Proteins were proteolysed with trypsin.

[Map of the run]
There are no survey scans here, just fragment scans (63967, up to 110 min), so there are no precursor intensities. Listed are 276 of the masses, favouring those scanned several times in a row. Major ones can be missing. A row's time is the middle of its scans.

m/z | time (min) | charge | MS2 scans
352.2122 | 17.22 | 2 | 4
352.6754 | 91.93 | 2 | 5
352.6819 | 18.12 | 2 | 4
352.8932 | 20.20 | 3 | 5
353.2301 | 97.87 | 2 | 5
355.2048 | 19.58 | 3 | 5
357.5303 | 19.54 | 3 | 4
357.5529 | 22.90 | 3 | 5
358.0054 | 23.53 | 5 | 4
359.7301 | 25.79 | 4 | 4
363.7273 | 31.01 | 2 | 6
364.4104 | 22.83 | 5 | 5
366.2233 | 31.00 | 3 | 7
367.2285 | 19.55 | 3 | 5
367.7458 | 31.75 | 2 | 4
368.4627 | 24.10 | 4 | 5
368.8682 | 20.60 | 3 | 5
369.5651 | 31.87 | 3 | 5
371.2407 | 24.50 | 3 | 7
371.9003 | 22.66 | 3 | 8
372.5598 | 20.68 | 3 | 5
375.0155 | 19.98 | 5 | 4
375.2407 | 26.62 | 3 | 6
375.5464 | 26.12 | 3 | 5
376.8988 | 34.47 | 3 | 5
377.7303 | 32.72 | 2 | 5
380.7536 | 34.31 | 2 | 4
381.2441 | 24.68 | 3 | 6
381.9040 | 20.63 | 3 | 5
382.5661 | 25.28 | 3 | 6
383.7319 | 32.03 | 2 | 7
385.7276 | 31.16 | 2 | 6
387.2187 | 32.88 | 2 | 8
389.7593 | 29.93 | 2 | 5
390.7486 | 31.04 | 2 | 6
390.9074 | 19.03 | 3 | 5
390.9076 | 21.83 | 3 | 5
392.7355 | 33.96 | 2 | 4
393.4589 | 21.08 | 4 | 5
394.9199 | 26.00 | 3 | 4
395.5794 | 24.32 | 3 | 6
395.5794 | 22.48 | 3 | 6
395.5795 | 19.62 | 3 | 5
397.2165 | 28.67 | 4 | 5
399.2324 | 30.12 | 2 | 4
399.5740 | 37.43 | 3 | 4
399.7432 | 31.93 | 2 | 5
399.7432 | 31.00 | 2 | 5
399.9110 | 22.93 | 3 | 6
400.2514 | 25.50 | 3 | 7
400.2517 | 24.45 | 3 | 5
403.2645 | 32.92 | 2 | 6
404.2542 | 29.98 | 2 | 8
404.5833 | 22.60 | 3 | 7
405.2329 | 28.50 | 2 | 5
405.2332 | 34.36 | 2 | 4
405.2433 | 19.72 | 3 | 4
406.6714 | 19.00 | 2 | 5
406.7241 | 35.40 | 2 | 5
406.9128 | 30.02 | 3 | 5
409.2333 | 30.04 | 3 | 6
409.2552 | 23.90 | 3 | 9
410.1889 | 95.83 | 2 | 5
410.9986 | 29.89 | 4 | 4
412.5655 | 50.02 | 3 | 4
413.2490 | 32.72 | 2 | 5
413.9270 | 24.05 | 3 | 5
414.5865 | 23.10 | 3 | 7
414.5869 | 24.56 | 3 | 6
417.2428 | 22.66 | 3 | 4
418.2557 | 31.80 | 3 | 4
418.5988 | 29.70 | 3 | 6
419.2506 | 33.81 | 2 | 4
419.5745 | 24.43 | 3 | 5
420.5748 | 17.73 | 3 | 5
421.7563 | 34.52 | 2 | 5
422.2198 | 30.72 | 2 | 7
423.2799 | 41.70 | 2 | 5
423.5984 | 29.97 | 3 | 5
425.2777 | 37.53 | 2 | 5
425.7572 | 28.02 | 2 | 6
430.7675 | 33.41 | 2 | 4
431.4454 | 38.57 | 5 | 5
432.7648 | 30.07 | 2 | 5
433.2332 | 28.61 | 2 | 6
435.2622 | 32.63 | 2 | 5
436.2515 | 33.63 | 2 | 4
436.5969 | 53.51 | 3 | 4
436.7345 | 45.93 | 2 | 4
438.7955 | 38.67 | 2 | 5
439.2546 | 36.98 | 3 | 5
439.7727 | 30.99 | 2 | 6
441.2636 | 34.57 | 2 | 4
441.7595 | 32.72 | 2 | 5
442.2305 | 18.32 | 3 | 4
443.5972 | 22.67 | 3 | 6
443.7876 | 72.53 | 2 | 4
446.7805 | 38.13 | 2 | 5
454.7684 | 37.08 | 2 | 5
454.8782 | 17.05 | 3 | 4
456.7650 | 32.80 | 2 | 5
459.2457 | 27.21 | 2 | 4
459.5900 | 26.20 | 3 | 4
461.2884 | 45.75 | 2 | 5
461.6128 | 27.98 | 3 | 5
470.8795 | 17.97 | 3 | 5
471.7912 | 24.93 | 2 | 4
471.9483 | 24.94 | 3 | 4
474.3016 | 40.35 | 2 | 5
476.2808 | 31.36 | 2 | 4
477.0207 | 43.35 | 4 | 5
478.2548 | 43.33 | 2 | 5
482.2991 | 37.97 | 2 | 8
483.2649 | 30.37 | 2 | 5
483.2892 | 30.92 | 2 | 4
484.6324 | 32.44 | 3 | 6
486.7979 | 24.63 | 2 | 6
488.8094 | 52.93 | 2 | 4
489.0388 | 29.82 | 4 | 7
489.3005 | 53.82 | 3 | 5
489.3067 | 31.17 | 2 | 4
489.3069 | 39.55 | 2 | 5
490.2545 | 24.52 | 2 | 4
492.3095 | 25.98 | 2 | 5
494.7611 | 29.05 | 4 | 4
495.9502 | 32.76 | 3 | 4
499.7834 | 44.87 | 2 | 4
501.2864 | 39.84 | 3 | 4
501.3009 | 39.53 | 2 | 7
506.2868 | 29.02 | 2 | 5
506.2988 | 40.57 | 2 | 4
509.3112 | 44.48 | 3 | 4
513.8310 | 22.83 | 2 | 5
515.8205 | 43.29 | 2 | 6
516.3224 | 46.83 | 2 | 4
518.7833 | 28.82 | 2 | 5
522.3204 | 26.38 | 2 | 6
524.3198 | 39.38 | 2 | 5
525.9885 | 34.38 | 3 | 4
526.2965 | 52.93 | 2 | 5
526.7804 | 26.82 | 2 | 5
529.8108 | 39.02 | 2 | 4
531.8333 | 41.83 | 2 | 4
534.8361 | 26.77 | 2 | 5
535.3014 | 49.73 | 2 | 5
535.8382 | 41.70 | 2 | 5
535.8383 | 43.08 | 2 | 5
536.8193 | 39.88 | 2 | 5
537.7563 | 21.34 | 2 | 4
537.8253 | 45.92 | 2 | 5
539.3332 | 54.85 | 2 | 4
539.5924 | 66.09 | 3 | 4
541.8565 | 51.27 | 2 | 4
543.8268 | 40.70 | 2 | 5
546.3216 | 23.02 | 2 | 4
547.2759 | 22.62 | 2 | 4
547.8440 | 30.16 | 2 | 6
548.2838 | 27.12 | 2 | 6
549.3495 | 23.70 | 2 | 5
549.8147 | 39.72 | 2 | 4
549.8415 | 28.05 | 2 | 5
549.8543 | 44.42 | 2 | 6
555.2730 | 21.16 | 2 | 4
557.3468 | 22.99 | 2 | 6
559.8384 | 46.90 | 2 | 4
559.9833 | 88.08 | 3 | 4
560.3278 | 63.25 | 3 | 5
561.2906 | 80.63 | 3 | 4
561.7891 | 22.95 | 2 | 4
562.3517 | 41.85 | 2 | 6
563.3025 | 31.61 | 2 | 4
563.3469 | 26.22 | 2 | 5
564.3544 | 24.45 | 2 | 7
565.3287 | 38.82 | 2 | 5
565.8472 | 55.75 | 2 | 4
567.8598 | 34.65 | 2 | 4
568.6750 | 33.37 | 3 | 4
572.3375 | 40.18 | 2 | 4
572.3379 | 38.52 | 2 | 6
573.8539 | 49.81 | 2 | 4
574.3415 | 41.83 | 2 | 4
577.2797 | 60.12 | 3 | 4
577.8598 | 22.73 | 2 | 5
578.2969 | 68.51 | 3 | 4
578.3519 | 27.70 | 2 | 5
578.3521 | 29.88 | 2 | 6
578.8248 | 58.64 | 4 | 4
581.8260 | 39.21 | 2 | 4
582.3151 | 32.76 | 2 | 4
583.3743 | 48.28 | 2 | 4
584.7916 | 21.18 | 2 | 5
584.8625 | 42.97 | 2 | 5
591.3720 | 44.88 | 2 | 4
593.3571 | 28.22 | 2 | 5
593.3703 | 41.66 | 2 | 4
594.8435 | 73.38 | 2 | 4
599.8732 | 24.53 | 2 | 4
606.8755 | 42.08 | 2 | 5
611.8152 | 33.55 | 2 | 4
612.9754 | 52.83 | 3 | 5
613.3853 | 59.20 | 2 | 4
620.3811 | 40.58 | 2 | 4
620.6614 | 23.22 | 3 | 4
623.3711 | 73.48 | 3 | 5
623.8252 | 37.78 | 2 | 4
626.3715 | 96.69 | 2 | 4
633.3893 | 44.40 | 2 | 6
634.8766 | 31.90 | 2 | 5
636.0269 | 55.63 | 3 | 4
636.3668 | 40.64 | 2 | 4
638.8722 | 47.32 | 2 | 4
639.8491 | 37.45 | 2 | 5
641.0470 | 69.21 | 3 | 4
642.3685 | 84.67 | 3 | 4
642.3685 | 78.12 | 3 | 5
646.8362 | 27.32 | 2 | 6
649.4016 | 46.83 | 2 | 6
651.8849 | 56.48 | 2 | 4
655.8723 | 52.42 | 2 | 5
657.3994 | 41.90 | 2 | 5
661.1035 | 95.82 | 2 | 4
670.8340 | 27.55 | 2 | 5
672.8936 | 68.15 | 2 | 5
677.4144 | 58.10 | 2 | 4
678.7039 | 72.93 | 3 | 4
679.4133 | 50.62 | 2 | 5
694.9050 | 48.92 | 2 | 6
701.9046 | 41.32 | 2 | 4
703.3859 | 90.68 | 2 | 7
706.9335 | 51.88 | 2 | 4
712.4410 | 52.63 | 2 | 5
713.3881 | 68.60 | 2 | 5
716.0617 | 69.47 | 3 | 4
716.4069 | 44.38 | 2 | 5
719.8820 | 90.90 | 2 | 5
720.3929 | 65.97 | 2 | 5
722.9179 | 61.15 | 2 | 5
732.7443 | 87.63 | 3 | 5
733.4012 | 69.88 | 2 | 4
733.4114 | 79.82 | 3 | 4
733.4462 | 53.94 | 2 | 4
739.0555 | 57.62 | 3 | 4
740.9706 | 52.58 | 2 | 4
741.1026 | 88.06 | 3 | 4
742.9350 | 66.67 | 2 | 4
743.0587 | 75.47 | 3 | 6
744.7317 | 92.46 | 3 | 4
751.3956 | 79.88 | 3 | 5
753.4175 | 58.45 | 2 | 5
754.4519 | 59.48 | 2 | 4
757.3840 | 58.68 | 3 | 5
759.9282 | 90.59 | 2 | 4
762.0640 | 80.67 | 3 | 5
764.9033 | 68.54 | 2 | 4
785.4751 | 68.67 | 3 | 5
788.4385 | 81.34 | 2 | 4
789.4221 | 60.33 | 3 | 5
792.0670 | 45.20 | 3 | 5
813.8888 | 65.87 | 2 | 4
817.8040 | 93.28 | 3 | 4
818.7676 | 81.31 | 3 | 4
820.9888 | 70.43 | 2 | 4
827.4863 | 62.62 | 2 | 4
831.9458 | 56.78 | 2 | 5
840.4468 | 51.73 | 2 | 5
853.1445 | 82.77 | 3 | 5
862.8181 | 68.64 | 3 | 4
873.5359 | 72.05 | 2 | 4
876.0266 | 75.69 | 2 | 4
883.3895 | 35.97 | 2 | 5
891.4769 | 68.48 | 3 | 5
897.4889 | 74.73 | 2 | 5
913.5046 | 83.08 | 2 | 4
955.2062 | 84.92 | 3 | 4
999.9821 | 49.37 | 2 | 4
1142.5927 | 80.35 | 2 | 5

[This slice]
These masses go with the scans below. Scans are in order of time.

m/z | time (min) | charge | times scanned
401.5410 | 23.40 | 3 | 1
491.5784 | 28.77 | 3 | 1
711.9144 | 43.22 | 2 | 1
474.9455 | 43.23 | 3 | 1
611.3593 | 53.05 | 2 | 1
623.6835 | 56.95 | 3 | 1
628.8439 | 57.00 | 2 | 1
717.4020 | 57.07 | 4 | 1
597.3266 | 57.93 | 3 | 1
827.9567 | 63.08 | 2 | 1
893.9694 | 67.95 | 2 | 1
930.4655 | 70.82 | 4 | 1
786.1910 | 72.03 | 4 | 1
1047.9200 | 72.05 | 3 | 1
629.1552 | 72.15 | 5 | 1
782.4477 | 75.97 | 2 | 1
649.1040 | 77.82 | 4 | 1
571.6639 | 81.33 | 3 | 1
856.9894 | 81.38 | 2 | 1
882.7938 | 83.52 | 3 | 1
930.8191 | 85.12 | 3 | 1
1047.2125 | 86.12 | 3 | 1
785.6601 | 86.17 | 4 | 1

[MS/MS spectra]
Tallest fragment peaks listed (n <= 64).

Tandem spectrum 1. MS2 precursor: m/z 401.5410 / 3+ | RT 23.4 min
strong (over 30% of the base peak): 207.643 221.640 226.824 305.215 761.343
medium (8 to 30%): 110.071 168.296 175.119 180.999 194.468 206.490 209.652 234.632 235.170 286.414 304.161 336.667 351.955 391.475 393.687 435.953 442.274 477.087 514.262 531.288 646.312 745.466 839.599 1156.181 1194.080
Plausible peptides: no confident match

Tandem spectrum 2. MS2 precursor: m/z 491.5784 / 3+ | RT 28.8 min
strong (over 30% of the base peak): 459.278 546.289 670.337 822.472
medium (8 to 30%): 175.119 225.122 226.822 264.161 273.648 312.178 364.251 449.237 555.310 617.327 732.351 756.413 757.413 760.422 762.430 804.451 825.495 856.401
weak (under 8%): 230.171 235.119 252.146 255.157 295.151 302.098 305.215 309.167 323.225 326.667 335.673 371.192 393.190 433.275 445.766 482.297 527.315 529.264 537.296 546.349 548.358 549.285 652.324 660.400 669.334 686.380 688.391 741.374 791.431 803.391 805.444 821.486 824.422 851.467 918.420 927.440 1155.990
Plausible peptides: {"(tmtpro)-SYDADAPHHR": 0.99}
Peak annotations:
175.119,y1+
312.178,y2+
449.237,y3+
225.122,y3++
546.289,y4+
273.648,y4++
617.327,y5+
309.167,y5++
732.351,y6+
803.391,y7+
918.420,y8+
555.310,b2+
670.337,b3+
741.374,b4+
856.401,b5+
927.440,b6+
295.151,y2-NH3+
529.264,y4-NH3+
393.190,y7-H2O++
537.296,b2-H2O+
652.324,b3-H2O+
364.251,a1+
527.315,a2+
235.119,int(PH)
302.098,int(DAD)
305.215,cleaved tag

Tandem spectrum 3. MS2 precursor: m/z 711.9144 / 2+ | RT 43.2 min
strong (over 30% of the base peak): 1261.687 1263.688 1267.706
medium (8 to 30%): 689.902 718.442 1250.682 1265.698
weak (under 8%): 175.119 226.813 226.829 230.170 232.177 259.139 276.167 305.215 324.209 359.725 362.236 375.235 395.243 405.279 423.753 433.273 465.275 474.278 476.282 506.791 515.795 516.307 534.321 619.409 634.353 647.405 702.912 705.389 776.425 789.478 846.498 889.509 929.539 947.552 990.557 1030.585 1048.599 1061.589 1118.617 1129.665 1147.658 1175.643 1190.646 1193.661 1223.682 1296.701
Plausible peptides: {"(tmtpro)-GATIAAGTTVTR": 0.99}
Peak annotations:
175.119,y1+
276.167,y2+
375.235,y3+
476.282,y4+
634.353,y6+
705.389,y7+
776.425,y8+
889.509,y9+
990.557,y10+
1061.589,y11+
362.236,b1+
433.273,b2+
534.321,b3+
647.405,b4+
718.442,b5+
789.478,b6+
846.498,b7+
947.552,b8+
1048.599,b9+
1147.658,b10+
259.139,y2-NH3+
516.307,b3-H2O+
929.539,b8-H2O+
1030.585,b9-H2O+
405.279,a2+
619.409,a4+
702.912,prec-H2O++
305.215,cleaved tag

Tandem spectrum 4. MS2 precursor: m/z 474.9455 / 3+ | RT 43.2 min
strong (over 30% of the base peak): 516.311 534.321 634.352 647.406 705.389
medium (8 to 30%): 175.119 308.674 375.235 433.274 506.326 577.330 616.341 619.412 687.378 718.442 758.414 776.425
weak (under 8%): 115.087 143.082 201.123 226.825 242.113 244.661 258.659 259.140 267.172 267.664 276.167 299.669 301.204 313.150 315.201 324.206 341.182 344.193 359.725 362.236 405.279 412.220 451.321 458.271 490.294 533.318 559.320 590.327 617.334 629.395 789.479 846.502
The same neutral mass as scan 3, in a different charge state and at about the same time. Shared peaks include that scan's b6+, b7+, y1+, y2+, y3+, y6+, y7+ and y8+.
Plausible peptides: {"(tmtpro)-GATIAAGTTVTR": 0.99}
Peak annotations:
175.119,y1+
276.167,y2+
375.235,y3+
577.330,y5+
634.352,y6+
705.389,y7+
776.425,y8+
362.236,b1+
433.274,b2+
534.321,b3+
647.406,b4+
718.442,b5+
789.479,b6+
846.502,b7+
259.140,y2-NH3+
458.271,y4-H2O+
559.320,y5-H2O+
616.341,y6-H2O+
308.674,y6-H2O++
687.378,y7-H2O+
344.193,y7-H2O++
758.414,y8-H2O+
516.311,b3-H2O+
629.395,b4-H2O+
405.279,a2+
506.326,a3+
619.412,a4+
115.087,int(AA-CO)
143.082,int(AA)
201.123,int(TV)

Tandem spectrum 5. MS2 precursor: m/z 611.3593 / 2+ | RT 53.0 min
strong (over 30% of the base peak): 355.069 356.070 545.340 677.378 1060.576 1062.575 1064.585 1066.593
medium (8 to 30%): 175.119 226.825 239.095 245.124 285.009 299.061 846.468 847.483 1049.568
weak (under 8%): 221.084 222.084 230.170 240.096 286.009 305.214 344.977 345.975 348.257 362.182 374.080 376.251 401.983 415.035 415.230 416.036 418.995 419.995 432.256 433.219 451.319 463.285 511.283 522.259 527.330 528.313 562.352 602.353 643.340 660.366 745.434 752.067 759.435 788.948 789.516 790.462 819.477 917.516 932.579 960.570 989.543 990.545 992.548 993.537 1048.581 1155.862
Plausible peptides: {"(tmtpro)-ASVDIGISR": 0.99}
Peak annotations:
175.119,y1+
432.256,y4+
545.340,y5+
660.366,y6+
759.435,y7+
846.468,y8+
376.251,b1+
463.285,b2+
562.352,b3+
677.378,b4+
790.462,b5+
847.483,b6+
960.570,b7+
245.124,y2-NH3+
415.230,y4-NH3+
527.330,y5-H2O+
528.313,y5-NH3+
643.340,y6-NH3+
348.257,a1+
602.353,prec-H2O++
305.214,cleaved tag

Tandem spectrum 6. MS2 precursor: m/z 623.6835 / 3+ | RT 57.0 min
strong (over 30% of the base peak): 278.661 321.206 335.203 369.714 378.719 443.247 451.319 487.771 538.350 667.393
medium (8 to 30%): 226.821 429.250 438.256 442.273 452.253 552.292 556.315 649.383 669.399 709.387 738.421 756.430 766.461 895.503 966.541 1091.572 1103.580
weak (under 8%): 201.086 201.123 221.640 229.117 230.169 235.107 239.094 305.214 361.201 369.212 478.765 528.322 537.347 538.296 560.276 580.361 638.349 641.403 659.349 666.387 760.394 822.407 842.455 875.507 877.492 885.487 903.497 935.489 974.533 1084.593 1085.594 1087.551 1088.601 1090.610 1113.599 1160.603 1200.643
Plausible peptides: {"(tmtpro)-HNISFAEVESK(tmtpro)": 0.99}
Peak annotations:
451.319,y1+
538.350,y2+
667.393,y3+
766.461,y4+
895.503,y5+
966.541,y6+
1113.599,y7+
1200.643,y8+
442.273,b1+
221.640,b1++
556.315,b2+
278.661,b2++
669.399,b3+
335.203,b3++
756.430,b4+
378.719,b4++
903.497,b5+
452.253,b5++
974.533,b6+
487.771,b6++
1103.580,b7+
552.292,b7++
649.383,y3-H2O+
877.492,y5-H2O+
738.421,b4-H2O+
369.714,b4-H2O++
885.487,b5-H2O+
443.247,b5-H2O++
478.765,b6-H2O++
528.322,a2+
641.403,a3+
875.507,a5+
201.086,int(AE)
201.123,int(IS)
229.117,int(EV)
235.107,int(SF)
305.214,cleaved tag

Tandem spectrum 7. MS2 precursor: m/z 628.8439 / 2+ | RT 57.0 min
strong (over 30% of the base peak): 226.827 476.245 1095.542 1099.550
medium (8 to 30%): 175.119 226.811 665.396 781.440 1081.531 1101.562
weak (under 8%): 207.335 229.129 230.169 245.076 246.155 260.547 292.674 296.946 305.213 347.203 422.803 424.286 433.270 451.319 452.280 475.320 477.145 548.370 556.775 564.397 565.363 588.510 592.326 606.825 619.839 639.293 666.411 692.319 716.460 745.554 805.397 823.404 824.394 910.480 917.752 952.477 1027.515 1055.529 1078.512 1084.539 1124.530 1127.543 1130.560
Plausible peptides: {"(tmtpro)-FLTDETAR": 0.99}
Peak annotations:
175.119,y1+
246.155,y2+
347.203,y3+
476.245,y4+
692.319,y6+
805.397,y7+
452.280,b1+
565.363,b2+
666.411,b3+
781.440,b4+
910.480,b5+
229.129,y2-NH3+
424.286,a1+
619.839,prec-H2O++
305.213,cleaved tag

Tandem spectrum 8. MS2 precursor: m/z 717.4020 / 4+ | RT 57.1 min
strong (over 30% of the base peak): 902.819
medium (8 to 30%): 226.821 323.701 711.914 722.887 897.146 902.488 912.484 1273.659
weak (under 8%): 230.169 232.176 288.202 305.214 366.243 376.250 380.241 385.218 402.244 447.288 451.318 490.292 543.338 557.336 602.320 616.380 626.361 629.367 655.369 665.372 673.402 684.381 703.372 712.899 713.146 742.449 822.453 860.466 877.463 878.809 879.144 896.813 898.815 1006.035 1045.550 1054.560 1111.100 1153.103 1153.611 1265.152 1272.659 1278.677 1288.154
Plausible peptides: {"(tmtpro)-AGGRLPASVSEDK(tmtpro)SSLTAENLR": 0.99}
Peak annotations:
288.202,y2+
402.244,y3+
602.320,y5+
703.372,y6+
711.914,y10++
877.463,y13++
1006.035,y16++
1054.560,y17++
1111.100,y18++
376.250,b1+
490.292,b3+
323.701,b4++
380.241,b5++
557.336,b9++
665.372,b11++
722.887,b12++
626.361,b13+++
655.369,b14+++
684.381,b15+++
822.453,b19+++
860.466,b20+++
385.218,y3-NH3+
1045.550,y17-H2O++
629.367,b4-NH3+
742.449,b5-NH3+
712.899,prec-H2O++++
713.146,prec-NH3++++
305.214,cleaved tag

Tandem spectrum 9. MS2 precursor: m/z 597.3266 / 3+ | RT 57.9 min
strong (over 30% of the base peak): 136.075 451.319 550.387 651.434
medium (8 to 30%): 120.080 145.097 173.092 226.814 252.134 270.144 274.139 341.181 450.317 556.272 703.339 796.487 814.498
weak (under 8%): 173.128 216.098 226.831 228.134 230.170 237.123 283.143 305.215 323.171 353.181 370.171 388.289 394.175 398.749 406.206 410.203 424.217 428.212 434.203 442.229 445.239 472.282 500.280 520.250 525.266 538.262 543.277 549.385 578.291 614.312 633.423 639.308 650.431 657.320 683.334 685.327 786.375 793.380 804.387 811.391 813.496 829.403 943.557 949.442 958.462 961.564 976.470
Plausible peptides: {"TATPATASQFYTVK(tmtpro)": 0.99}
Peak annotations:
451.319,y1+
550.387,y2+
651.434,y3+
814.498,y4+
961.564,y5+
173.092,b2+
274.139,b3+
442.229,b5+
543.277,b6+
614.312,b7+
829.403,b9+
976.470,b10+
633.423,y3-H2O+
796.487,y4-H2O+
398.749,y4-H2O++
943.557,y5-H2O+
472.282,y5-H2O++
353.181,b4-H2O+
424.217,b5-H2O+
525.266,b6-H2O+
683.334,b8-H2O+
811.391,b9-H2O+
958.462,b10-H2O+
145.097,a2+
216.098,int(SQ)
252.134,int(ATP-H2O)
270.144,int(ATP)
341.181,int(ATPA)
428.212,int(PATAS)
434.203,int(ASQF)
556.272,int(PATASQ)
120.080,Imm-F
136.075,Imm-Y
305.215,cleaved tag

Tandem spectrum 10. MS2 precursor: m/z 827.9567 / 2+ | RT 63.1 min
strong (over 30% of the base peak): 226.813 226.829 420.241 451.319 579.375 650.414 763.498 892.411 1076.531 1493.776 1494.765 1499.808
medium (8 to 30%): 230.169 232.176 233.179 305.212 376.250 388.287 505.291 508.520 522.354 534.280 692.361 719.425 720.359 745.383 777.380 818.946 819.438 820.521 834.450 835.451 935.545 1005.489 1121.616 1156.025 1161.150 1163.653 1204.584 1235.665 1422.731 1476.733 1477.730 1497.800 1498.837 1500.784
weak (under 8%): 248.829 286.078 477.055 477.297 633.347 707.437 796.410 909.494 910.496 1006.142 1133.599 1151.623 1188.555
Plausible peptides: {"(tmtpro)-DNWGDLAQK(tmtpro)": 0.99}
Peak annotations:
451.319,y1+
579.375,y2+
650.414,y3+
763.498,y4+
935.545,y6+
1121.616,y7+
1235.665,y8+
420.241,b1+
534.280,b2+
720.359,b3+
777.380,b4+
892.411,b5+
1005.489,b6+
1076.531,b7+
1204.584,b8+
692.361,a3+
818.946,prec-H2O++
819.438,prec-NH3++
305.212,cleaved tag
Further peaks fit a co-eluting peptide: (tmtpro)-ATLEDLGQAK(tmtpro), 2+, precursor 827.49. Ions: b2+ 477.297, y2+ 522.354, y4+ 707.437, b4+ 719.425, y5+ 820.521, b5+ 834.450

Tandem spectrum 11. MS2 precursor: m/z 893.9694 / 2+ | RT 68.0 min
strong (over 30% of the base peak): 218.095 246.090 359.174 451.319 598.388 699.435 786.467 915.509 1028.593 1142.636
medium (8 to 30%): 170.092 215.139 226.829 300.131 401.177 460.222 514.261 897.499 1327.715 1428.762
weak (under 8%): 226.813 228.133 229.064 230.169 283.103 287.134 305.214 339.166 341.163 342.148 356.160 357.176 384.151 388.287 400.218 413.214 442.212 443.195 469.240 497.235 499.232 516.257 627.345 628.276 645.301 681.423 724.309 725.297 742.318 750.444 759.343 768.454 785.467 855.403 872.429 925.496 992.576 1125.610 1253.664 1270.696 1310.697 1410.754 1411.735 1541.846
Plausible peptides: {"NMLTGQNLESTFK(tmtpro)": 0.99}
Peak annotations:
451.319,y1+
598.388,y2+
699.435,y3+
786.467,y4+
915.509,y5+
1028.593,y6+
1142.636,y7+
1270.696,y8+
1327.715,y9+
1428.762,y10+
1541.846,y11+
246.090,b2+
359.174,b3+
460.222,b4+
645.301,b6+
759.343,b7+
872.429,b8+
681.423,y3-H2O+
768.454,y4-H2O+
897.499,y5-H2O+
1125.610,y7-NH3+
1253.664,y8-NH3+
1310.697,y9-NH3+
1410.754,y10-H2O+
1411.735,y10-NH3+
229.064,b2-NH3+
341.163,b3-H2O+
342.148,b3-NH3+
442.212,b4-H2O+
443.195,b4-NH3+
499.232,b5-H2O+
628.276,b6-NH3+
742.318,b7-NH3+
855.403,b8-NH3+
218.095,a2+
215.139,int(LT)
228.133,int(NL)
287.134,int(TGQ)
300.131,int(GQN)
339.166,int(NLE-H2O)
357.176,int(NLE)
400.218,int(LTGQ)
401.177,int(TGQN)
413.214,int(GQNL)
305.214,cleaved tag

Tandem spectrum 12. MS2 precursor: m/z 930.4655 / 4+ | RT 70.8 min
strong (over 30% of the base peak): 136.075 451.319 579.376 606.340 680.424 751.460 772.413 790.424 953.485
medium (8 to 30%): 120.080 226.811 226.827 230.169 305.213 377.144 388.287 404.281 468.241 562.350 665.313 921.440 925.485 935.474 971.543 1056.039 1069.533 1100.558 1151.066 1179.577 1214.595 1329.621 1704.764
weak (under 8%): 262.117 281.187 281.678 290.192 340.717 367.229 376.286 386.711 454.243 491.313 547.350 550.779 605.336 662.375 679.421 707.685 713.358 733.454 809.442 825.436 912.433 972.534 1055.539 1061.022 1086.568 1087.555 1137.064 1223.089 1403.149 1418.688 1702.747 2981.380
Plausible peptides: {"(tmtpro)-VSDPSYFNDFDNK(tmtpro)YGSSTDGYATQK(tmtpro)": 0.99}
Peak annotations:
451.319,y1+
579.376,y2+
290.192,y2++
680.424,y3+
340.717,y3++
751.460,y4+
971.543,y6+
1086.568,y7+
404.281,b1+
491.313,b2+
606.340,b3+
790.424,b5+
953.485,b6+
1100.558,b7+
1214.595,b8+
1329.621,b9+
1069.533,b13++
1151.066,b14++
1179.577,b15++
1223.089,b16++
1403.149,b20++
562.350,y2-NH3+
281.678,y2-NH3++
733.454,y4-H2O+
367.229,y4-H2O++
1056.039,y14-NH3++
772.413,b5-H2O+
935.474,b6-H2O+
1061.022,b13-NH3++
376.286,a1+
262.117,int(FN)
377.144,int(FND)
547.350,int(NK(tmtpro))
662.375,int(DNK(tmtpro))
809.442,int(FDNK(tmtpro))
825.436,int(DNK(tmtpro)Y)
120.080,Imm-F
136.075,Imm-Y
305.213,cleaved tag

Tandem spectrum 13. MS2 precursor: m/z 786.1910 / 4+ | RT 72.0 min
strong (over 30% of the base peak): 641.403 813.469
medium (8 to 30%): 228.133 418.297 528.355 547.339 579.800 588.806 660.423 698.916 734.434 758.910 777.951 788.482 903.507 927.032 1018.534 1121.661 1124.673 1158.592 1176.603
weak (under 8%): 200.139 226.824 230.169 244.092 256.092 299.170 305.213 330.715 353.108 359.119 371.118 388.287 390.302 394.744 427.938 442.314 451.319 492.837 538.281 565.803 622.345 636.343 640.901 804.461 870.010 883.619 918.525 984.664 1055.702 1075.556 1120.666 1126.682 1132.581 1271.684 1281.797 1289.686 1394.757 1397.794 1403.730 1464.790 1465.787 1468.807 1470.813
Plausible peptides: {"(tmtpro)-IEIQDDGTINIASADPEATK(tmtpro)K(tmtpro)": 0.99}
Peak annotations:
451.319,y1+
883.619,y2+
442.314,y2++
984.664,y3+
492.837,y3++
1055.702,y4+
528.355,y4++
1281.797,y6+
641.403,y6++
427.938,y6+++
698.916,y7++
734.434,y8++
777.951,y9++
813.469,y10++
870.010,y11++
927.032,y12++
418.297,b1+
547.339,b2+
660.423,b3+
788.482,b4+
903.507,b5+
1018.534,b6+
1075.556,b7+
1176.603,b8+
1289.686,b9+
1403.730,b10+
804.461,y10-H2O++
918.525,y12-NH3++
1158.592,b8-H2O+
1271.684,b9-H2O+
390.302,a1+
200.139,int(IN-CO)
228.133,int(IN)
244.092,int(QD)
299.170,int(NIA)
359.119,int(QDD)
305.213,cleaved tag

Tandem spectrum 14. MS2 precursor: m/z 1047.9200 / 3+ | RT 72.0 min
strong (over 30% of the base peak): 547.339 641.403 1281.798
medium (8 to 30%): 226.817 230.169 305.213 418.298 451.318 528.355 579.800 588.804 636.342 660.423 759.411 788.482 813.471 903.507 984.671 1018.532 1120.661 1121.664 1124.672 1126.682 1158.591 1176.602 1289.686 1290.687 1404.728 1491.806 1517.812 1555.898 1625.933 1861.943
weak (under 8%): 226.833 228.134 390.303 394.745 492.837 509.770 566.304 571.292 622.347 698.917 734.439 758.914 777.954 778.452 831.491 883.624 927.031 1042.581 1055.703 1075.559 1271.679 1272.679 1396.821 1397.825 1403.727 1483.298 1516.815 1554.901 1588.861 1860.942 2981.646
Same neutral mass as scan 13, in a different charge state and at about the same time. Shared peaks include scan 13's y4++, y6+, y6++, y7++, y8++, y9++, y10++ and y12++.
Plausible peptides: {"(tmtpro)-IEIQDDGTINIASADPEATK(tmtpro)K(tmtpro)": 0.99}
Peak annotations:
451.318,y1+
883.624,y2+
984.671,y3+
492.837,y3++
1055.703,y4+
528.355,y4++
1281.798,y6+
641.403,y6++
1396.821,y7+
698.917,y7++
734.439,y8++
1554.901,y9+
777.954,y9++
1625.933,y10+
813.471,y10++
927.031,y12++
418.298,b1+
547.339,b2+
660.423,b3+
788.482,b4+
903.507,b5+
1018.532,b6+
1075.559,b7+
1176.602,b8+
1289.686,b9+
1403.727,b10+
1516.815,b11+
1860.942,b15+
1158.591,b8-H2O+
1271.679,b9-H2O+
390.303,a1+
228.134,int(IN)
831.491,int(PEATK(tmtpro))
305.213,cleaved tag
778.452,y9++ isotope
1272.679,b9-H2O+ isotope
1290.687,b9+ isotope
1397.825,y7+ isotope
1404.728,b10+ isotope
1517.812,b11+ isotope
1555.898,y9+ isotope

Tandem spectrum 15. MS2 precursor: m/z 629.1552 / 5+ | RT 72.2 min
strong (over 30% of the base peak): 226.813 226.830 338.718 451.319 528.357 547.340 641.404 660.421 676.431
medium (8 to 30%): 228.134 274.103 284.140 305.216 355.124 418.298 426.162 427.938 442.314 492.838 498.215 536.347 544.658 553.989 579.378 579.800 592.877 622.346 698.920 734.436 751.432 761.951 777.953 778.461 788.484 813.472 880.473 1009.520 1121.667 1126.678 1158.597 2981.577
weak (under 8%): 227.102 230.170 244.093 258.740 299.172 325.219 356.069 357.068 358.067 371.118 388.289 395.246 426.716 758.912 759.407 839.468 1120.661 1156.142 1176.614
Same neutral mass as scan 14, at another charge and at about the same time. The peaks in common include scan 14's y1+, y3++, y4++, y6++, y7++, y8++, y9++ and y10++.
Plausible peptides: {"(tmtpro)-IEIQDDGTINIASADPEATK(tmtpro)K(tmtpro)": 0.99}
Peak annotations:
451.319,y1+
442.314,y2++
492.838,y3++
528.357,y4++
592.877,y5++
641.404,y6++
427.938,y6+++
698.920,y7++
734.436,y8++
777.953,y9++
813.472,y10++
418.298,b1+
547.340,b2+
660.421,b3+
788.484,b4+
1176.614,b8+
1158.597,b8-H2O+
227.102,int(PE)
228.134,int(IN)
244.093,int(QD)
274.103,int(DGT)
299.172,int(NIA)
305.216,cleaved tag
778.461,y9++ isotope

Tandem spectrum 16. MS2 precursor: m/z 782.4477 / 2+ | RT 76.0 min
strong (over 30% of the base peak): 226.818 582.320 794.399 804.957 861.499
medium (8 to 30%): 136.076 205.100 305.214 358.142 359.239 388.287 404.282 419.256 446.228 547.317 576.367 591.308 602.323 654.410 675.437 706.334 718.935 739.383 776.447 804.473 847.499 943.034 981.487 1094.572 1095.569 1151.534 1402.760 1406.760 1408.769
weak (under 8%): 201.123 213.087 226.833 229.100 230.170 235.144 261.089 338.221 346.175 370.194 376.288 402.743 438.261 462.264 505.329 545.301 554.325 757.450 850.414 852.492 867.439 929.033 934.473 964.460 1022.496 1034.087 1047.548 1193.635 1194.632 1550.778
Plausible peptides: {"(tmtpro)-VLILDDESSLR": 0.80, "another sequence or form": 0.20}
Peak annotations:
462.264,y4+
591.308,y5+
706.334,y6+
404.282,b1+
376.288,a1+
305.214,cleaved tag
Further peaks fit a co-eluting peptide: (tmtpro)-NYPDPMEVLNQHGADALR, 3+, precursor 782.06. Ions: y3+ 359.239, y5+ 545.301, b2+ 582.320, y6+ 602.323, y7+ 739.383, b4+ 794.399, y8+ 867.439, y9+ 981.487, b6+ 1022.496, y10+ 1094.572, b7+ 1151.534, y11+ 1193.635, y14+ 1550.778

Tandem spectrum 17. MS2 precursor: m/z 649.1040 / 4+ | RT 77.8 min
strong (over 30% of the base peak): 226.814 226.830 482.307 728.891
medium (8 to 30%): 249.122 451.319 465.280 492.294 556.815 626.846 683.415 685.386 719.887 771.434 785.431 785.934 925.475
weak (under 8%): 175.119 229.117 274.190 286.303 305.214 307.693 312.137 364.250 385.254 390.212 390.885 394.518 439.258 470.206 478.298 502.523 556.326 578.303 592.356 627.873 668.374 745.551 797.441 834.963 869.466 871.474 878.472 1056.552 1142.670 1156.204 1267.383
Plausible peptides: {"(tmtpro)-MK(tmtpro)DEWTGLVEQADPPIR": 0.99}
Peak annotations:
175.119,y1+
385.254,y3+
482.307,y4+
668.374,y6+
925.475,y8+
492.294,b3++
556.815,b4++
728.891,b7++
785.431,b8++
834.963,b9++
1056.552,b13++
465.280,y4-NH3+
719.887,b7-H2O++
229.117,int(VE)
305.214,cleaved tag
785.934,b8++ isotope

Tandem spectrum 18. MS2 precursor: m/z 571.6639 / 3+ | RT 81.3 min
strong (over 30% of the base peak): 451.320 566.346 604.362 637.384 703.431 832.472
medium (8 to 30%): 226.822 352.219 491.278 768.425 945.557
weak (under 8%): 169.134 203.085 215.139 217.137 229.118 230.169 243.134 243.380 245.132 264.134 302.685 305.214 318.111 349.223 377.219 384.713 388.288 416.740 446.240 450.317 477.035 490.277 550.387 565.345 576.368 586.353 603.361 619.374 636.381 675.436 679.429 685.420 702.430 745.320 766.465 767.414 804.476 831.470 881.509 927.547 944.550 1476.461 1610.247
Plausible peptides: {"(tmtpro)-GELVELMADK(tmtpro)": 0.99}
Peak annotations:
451.320,y1+
566.346,y2+
637.384,y3+
768.425,y4+
384.713,y4++
881.509,y5+
491.278,b2+
604.362,b3+
703.431,b4+
832.472,b5+
945.557,b6+
619.374,y3-H2O+
586.353,b3-H2O+
685.420,b4-H2O+
927.547,b6-H2O+
576.368,a3+
675.436,a4+
804.476,a5+
203.085,int(MA)
215.139,int(EL-CO)
217.137,int(LM-CO)
229.118,int(VE)
243.134,int(EL)
245.132,int(LM)
318.111,int(MAD)
305.214,cleaved tag

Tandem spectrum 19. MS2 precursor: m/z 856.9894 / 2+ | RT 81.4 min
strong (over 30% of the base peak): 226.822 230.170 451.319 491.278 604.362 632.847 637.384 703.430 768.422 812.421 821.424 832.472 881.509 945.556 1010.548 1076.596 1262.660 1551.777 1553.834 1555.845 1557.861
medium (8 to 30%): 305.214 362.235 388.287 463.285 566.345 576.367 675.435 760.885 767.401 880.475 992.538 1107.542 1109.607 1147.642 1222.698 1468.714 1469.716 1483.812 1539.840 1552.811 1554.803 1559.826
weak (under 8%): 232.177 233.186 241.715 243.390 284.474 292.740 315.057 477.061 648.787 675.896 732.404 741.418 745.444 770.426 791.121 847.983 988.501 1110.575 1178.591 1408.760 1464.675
Same neutral mass as scan 18, in a different charge state and at about the same time. Recurring here: scan 18's b4+, b5+, b6+, y1+, y2+, y3+, y4+ and y5+.
Plausible peptides: {"(tmtpro)-GELVELMADK(tmtpro)": 0.99}
Peak annotations:
451.319,y1+
566.345,y2+
637.384,y3+
768.422,y4+
881.509,y5+
1010.548,y6+
1222.698,y8+
362.235,b1+
491.278,b2+
604.362,b3+
703.430,b4+
832.472,b5+
945.556,b6+
1076.596,b7+
1147.642,b8+
1262.660,b9+
992.538,y6-H2O+
463.285,a2+
576.367,a3+
675.435,a4+
847.983,prec-H2O++
305.214,cleaved tag

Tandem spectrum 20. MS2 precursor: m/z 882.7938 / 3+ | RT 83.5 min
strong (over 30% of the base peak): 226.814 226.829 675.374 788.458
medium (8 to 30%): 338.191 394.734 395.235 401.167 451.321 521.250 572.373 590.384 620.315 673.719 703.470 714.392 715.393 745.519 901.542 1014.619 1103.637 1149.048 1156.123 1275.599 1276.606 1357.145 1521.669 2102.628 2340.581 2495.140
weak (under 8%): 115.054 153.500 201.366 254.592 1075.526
Plausible peptides: {"(tmtpro)-QGANLLLLDEPTNDLDVNTMR": 0.90}
Peak annotations:
521.250,y4+
620.315,y5+
1275.599,y11+
675.374,b4+
788.458,b5+
901.542,b6+
1014.619,b7+
1276.606,y11+ isotope

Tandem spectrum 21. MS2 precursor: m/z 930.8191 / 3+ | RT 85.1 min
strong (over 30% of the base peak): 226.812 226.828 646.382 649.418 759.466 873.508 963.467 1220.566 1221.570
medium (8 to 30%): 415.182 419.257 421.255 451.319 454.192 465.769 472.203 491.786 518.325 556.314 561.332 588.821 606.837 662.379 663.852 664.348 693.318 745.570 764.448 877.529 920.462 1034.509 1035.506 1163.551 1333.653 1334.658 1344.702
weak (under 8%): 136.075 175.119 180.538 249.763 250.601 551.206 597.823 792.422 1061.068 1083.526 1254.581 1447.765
Plausible peptides: {"(tmtpro)-NVQLNGPTTDIIGEAPAMQDVFR": 0.50, "(tmtpro)-NVQINGPTTDIIGEAPAMQDVFR": 0.50}
These differ only by I and L, which have the same mass.
Peak annotations (first sequence):
175.119,y1+
421.255,y3+
664.348,y5+
963.467,y8+
1034.509,y9+
1163.551,y10+
1220.566,y11+
1333.653,y12+
419.257,b1+
518.325,b2+
646.382,b3+
759.466,b4+
873.508,b5+
1344.702,b10+
415.182,int(PTTD)
1035.506,y9+ isotope
1221.570,y11+ isotope

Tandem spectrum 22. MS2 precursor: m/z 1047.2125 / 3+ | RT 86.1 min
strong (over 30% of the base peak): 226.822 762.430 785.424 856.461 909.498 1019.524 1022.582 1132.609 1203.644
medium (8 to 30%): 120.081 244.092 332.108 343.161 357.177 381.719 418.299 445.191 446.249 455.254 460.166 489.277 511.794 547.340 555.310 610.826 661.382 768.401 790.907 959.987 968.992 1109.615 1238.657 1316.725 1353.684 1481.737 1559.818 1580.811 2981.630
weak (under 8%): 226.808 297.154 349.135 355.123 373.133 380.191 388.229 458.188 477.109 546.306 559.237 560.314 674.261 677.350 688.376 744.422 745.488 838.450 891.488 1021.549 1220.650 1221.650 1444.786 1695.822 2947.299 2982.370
Plausible peptides: {"(tmtpro)-IENTFLSEDQVDQLALYAPQATVNR": 0.99}
Peak annotations:
388.229,y3+
489.277,y4+
560.314,y5+
688.376,y6+
785.424,y7+
856.461,y8+
1019.524,y9+
1132.609,y10+
1203.644,y11+
1316.725,y12+
1444.786,y13+
1559.818,y14+
418.299,b1+
547.340,b2+
661.382,b3+
762.430,b4+
909.498,b5+
1022.582,b6+
1109.615,b7+
1238.657,b8+
1353.684,b9+
1481.737,b10+
1580.811,b11+
1695.822,b12+
768.401,y7-NH3+
838.450,y8-H2O+
744.422,b4-H2O+
891.488,b5-H2O+
1220.650,b8-H2O+
244.092,int(EN)
297.154,int(APQ)
332.108,int(SED)
343.161,int(DQV)
355.123,int(EDQ-H2O)
357.177,int(DQL)
373.133,int(EDQ)
445.191,int(LSED)
458.188,int(DQVD)
460.166,int(SEDQ)
120.081,Imm-F
1221.650,b8-H2O+ isotope

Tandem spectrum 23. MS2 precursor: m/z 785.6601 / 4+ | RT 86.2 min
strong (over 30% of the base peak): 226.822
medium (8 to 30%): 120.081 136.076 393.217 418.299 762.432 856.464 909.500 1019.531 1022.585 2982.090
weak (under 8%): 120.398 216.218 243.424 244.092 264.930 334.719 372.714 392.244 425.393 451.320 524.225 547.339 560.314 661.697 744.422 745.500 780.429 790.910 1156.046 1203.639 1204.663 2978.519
The same neutral mass as scan 22, at another charge and at about the same time. Recurring here: that scan's b2+, b4+, b5+, b6+, y5+, y8+, y9+ and y11+.
Plausible peptides: {"(tmtpro)-IENTFLSEDQVDQLALYAPQATVNR": 0.90}
Peak annotations:
560.314,y5+
393.217,y7++
856.464,y8+
1019.531,y9+
1203.639,y11+
418.299,b1+
547.339,b2+
762.432,b4+
909.500,b5+
1022.585,b6+
744.422,b4-H2O+
120.081,Imm-F
136.076,Imm-Y

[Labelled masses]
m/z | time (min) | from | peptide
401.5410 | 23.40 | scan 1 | unassigned
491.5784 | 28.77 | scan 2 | (tmtpro)-SYDADAPHHR
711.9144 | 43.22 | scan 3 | (tmtpro)-GATIAAGTTVTR
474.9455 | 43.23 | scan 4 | (tmtpro)-GATIAAGTTVTR
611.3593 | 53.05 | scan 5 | (tmtpro)-ASVDIGISR
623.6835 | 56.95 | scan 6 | (tmtpro)-HNISFAEVESK(tmtpro)
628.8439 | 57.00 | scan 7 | (tmtpro)-FLTDETAR
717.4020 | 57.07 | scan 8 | (tmtpro)-AGGRLPASVSEDK(tmtpro)SSLTAENLR
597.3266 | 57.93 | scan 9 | TATPATASQFYTVK(tmtpro)
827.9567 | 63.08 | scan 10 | (tmtpro)-DNWGDLAQK(tmtpro)
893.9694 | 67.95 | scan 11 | NMLTGQNLESTFK(tmtpro)
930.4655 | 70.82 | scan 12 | (tmtpro)-VSDPSYFNDFDNK(tmtpro)YGSSTDGYATQK(tmtpro)
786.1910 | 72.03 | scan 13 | (tmtpro)-IEIQDDGTINIASADPEATK(tmtpro)K(tmtpro)
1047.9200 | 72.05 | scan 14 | (tmtpro)-IEIQDDGTINIASADPEATK(tmtpro)K(tmtpro)
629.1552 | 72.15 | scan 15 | (tmtpro)-IEIQDDGTINIASADPEATK(tmtpro)K(tmtpro)
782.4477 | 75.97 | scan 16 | (tmtpro)-VLILDDESSLR (uncertain)
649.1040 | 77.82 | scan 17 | (tmtpro)-MK(tmtpro)DEWTGLVEQADPPIR
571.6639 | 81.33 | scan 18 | (tmtpro)-GELVELMADK(tmtpro)
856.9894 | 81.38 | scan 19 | (tmtpro)-GELVELMADK(tmtpro)
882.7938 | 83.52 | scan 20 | (tmtpro)-QGANLLLLDEPTNDLDVNTMR
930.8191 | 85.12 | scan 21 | (tmtpro)-NVQLNGPTTDIIGEAPAMQDVFR (I or L uncertain)
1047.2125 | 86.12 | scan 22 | (tmtpro)-IENTFLSEDQVDQLALYAPQATVNR
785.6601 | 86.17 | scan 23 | (tmtpro)-IENTFLSEDQVDQLALYAPQATVNR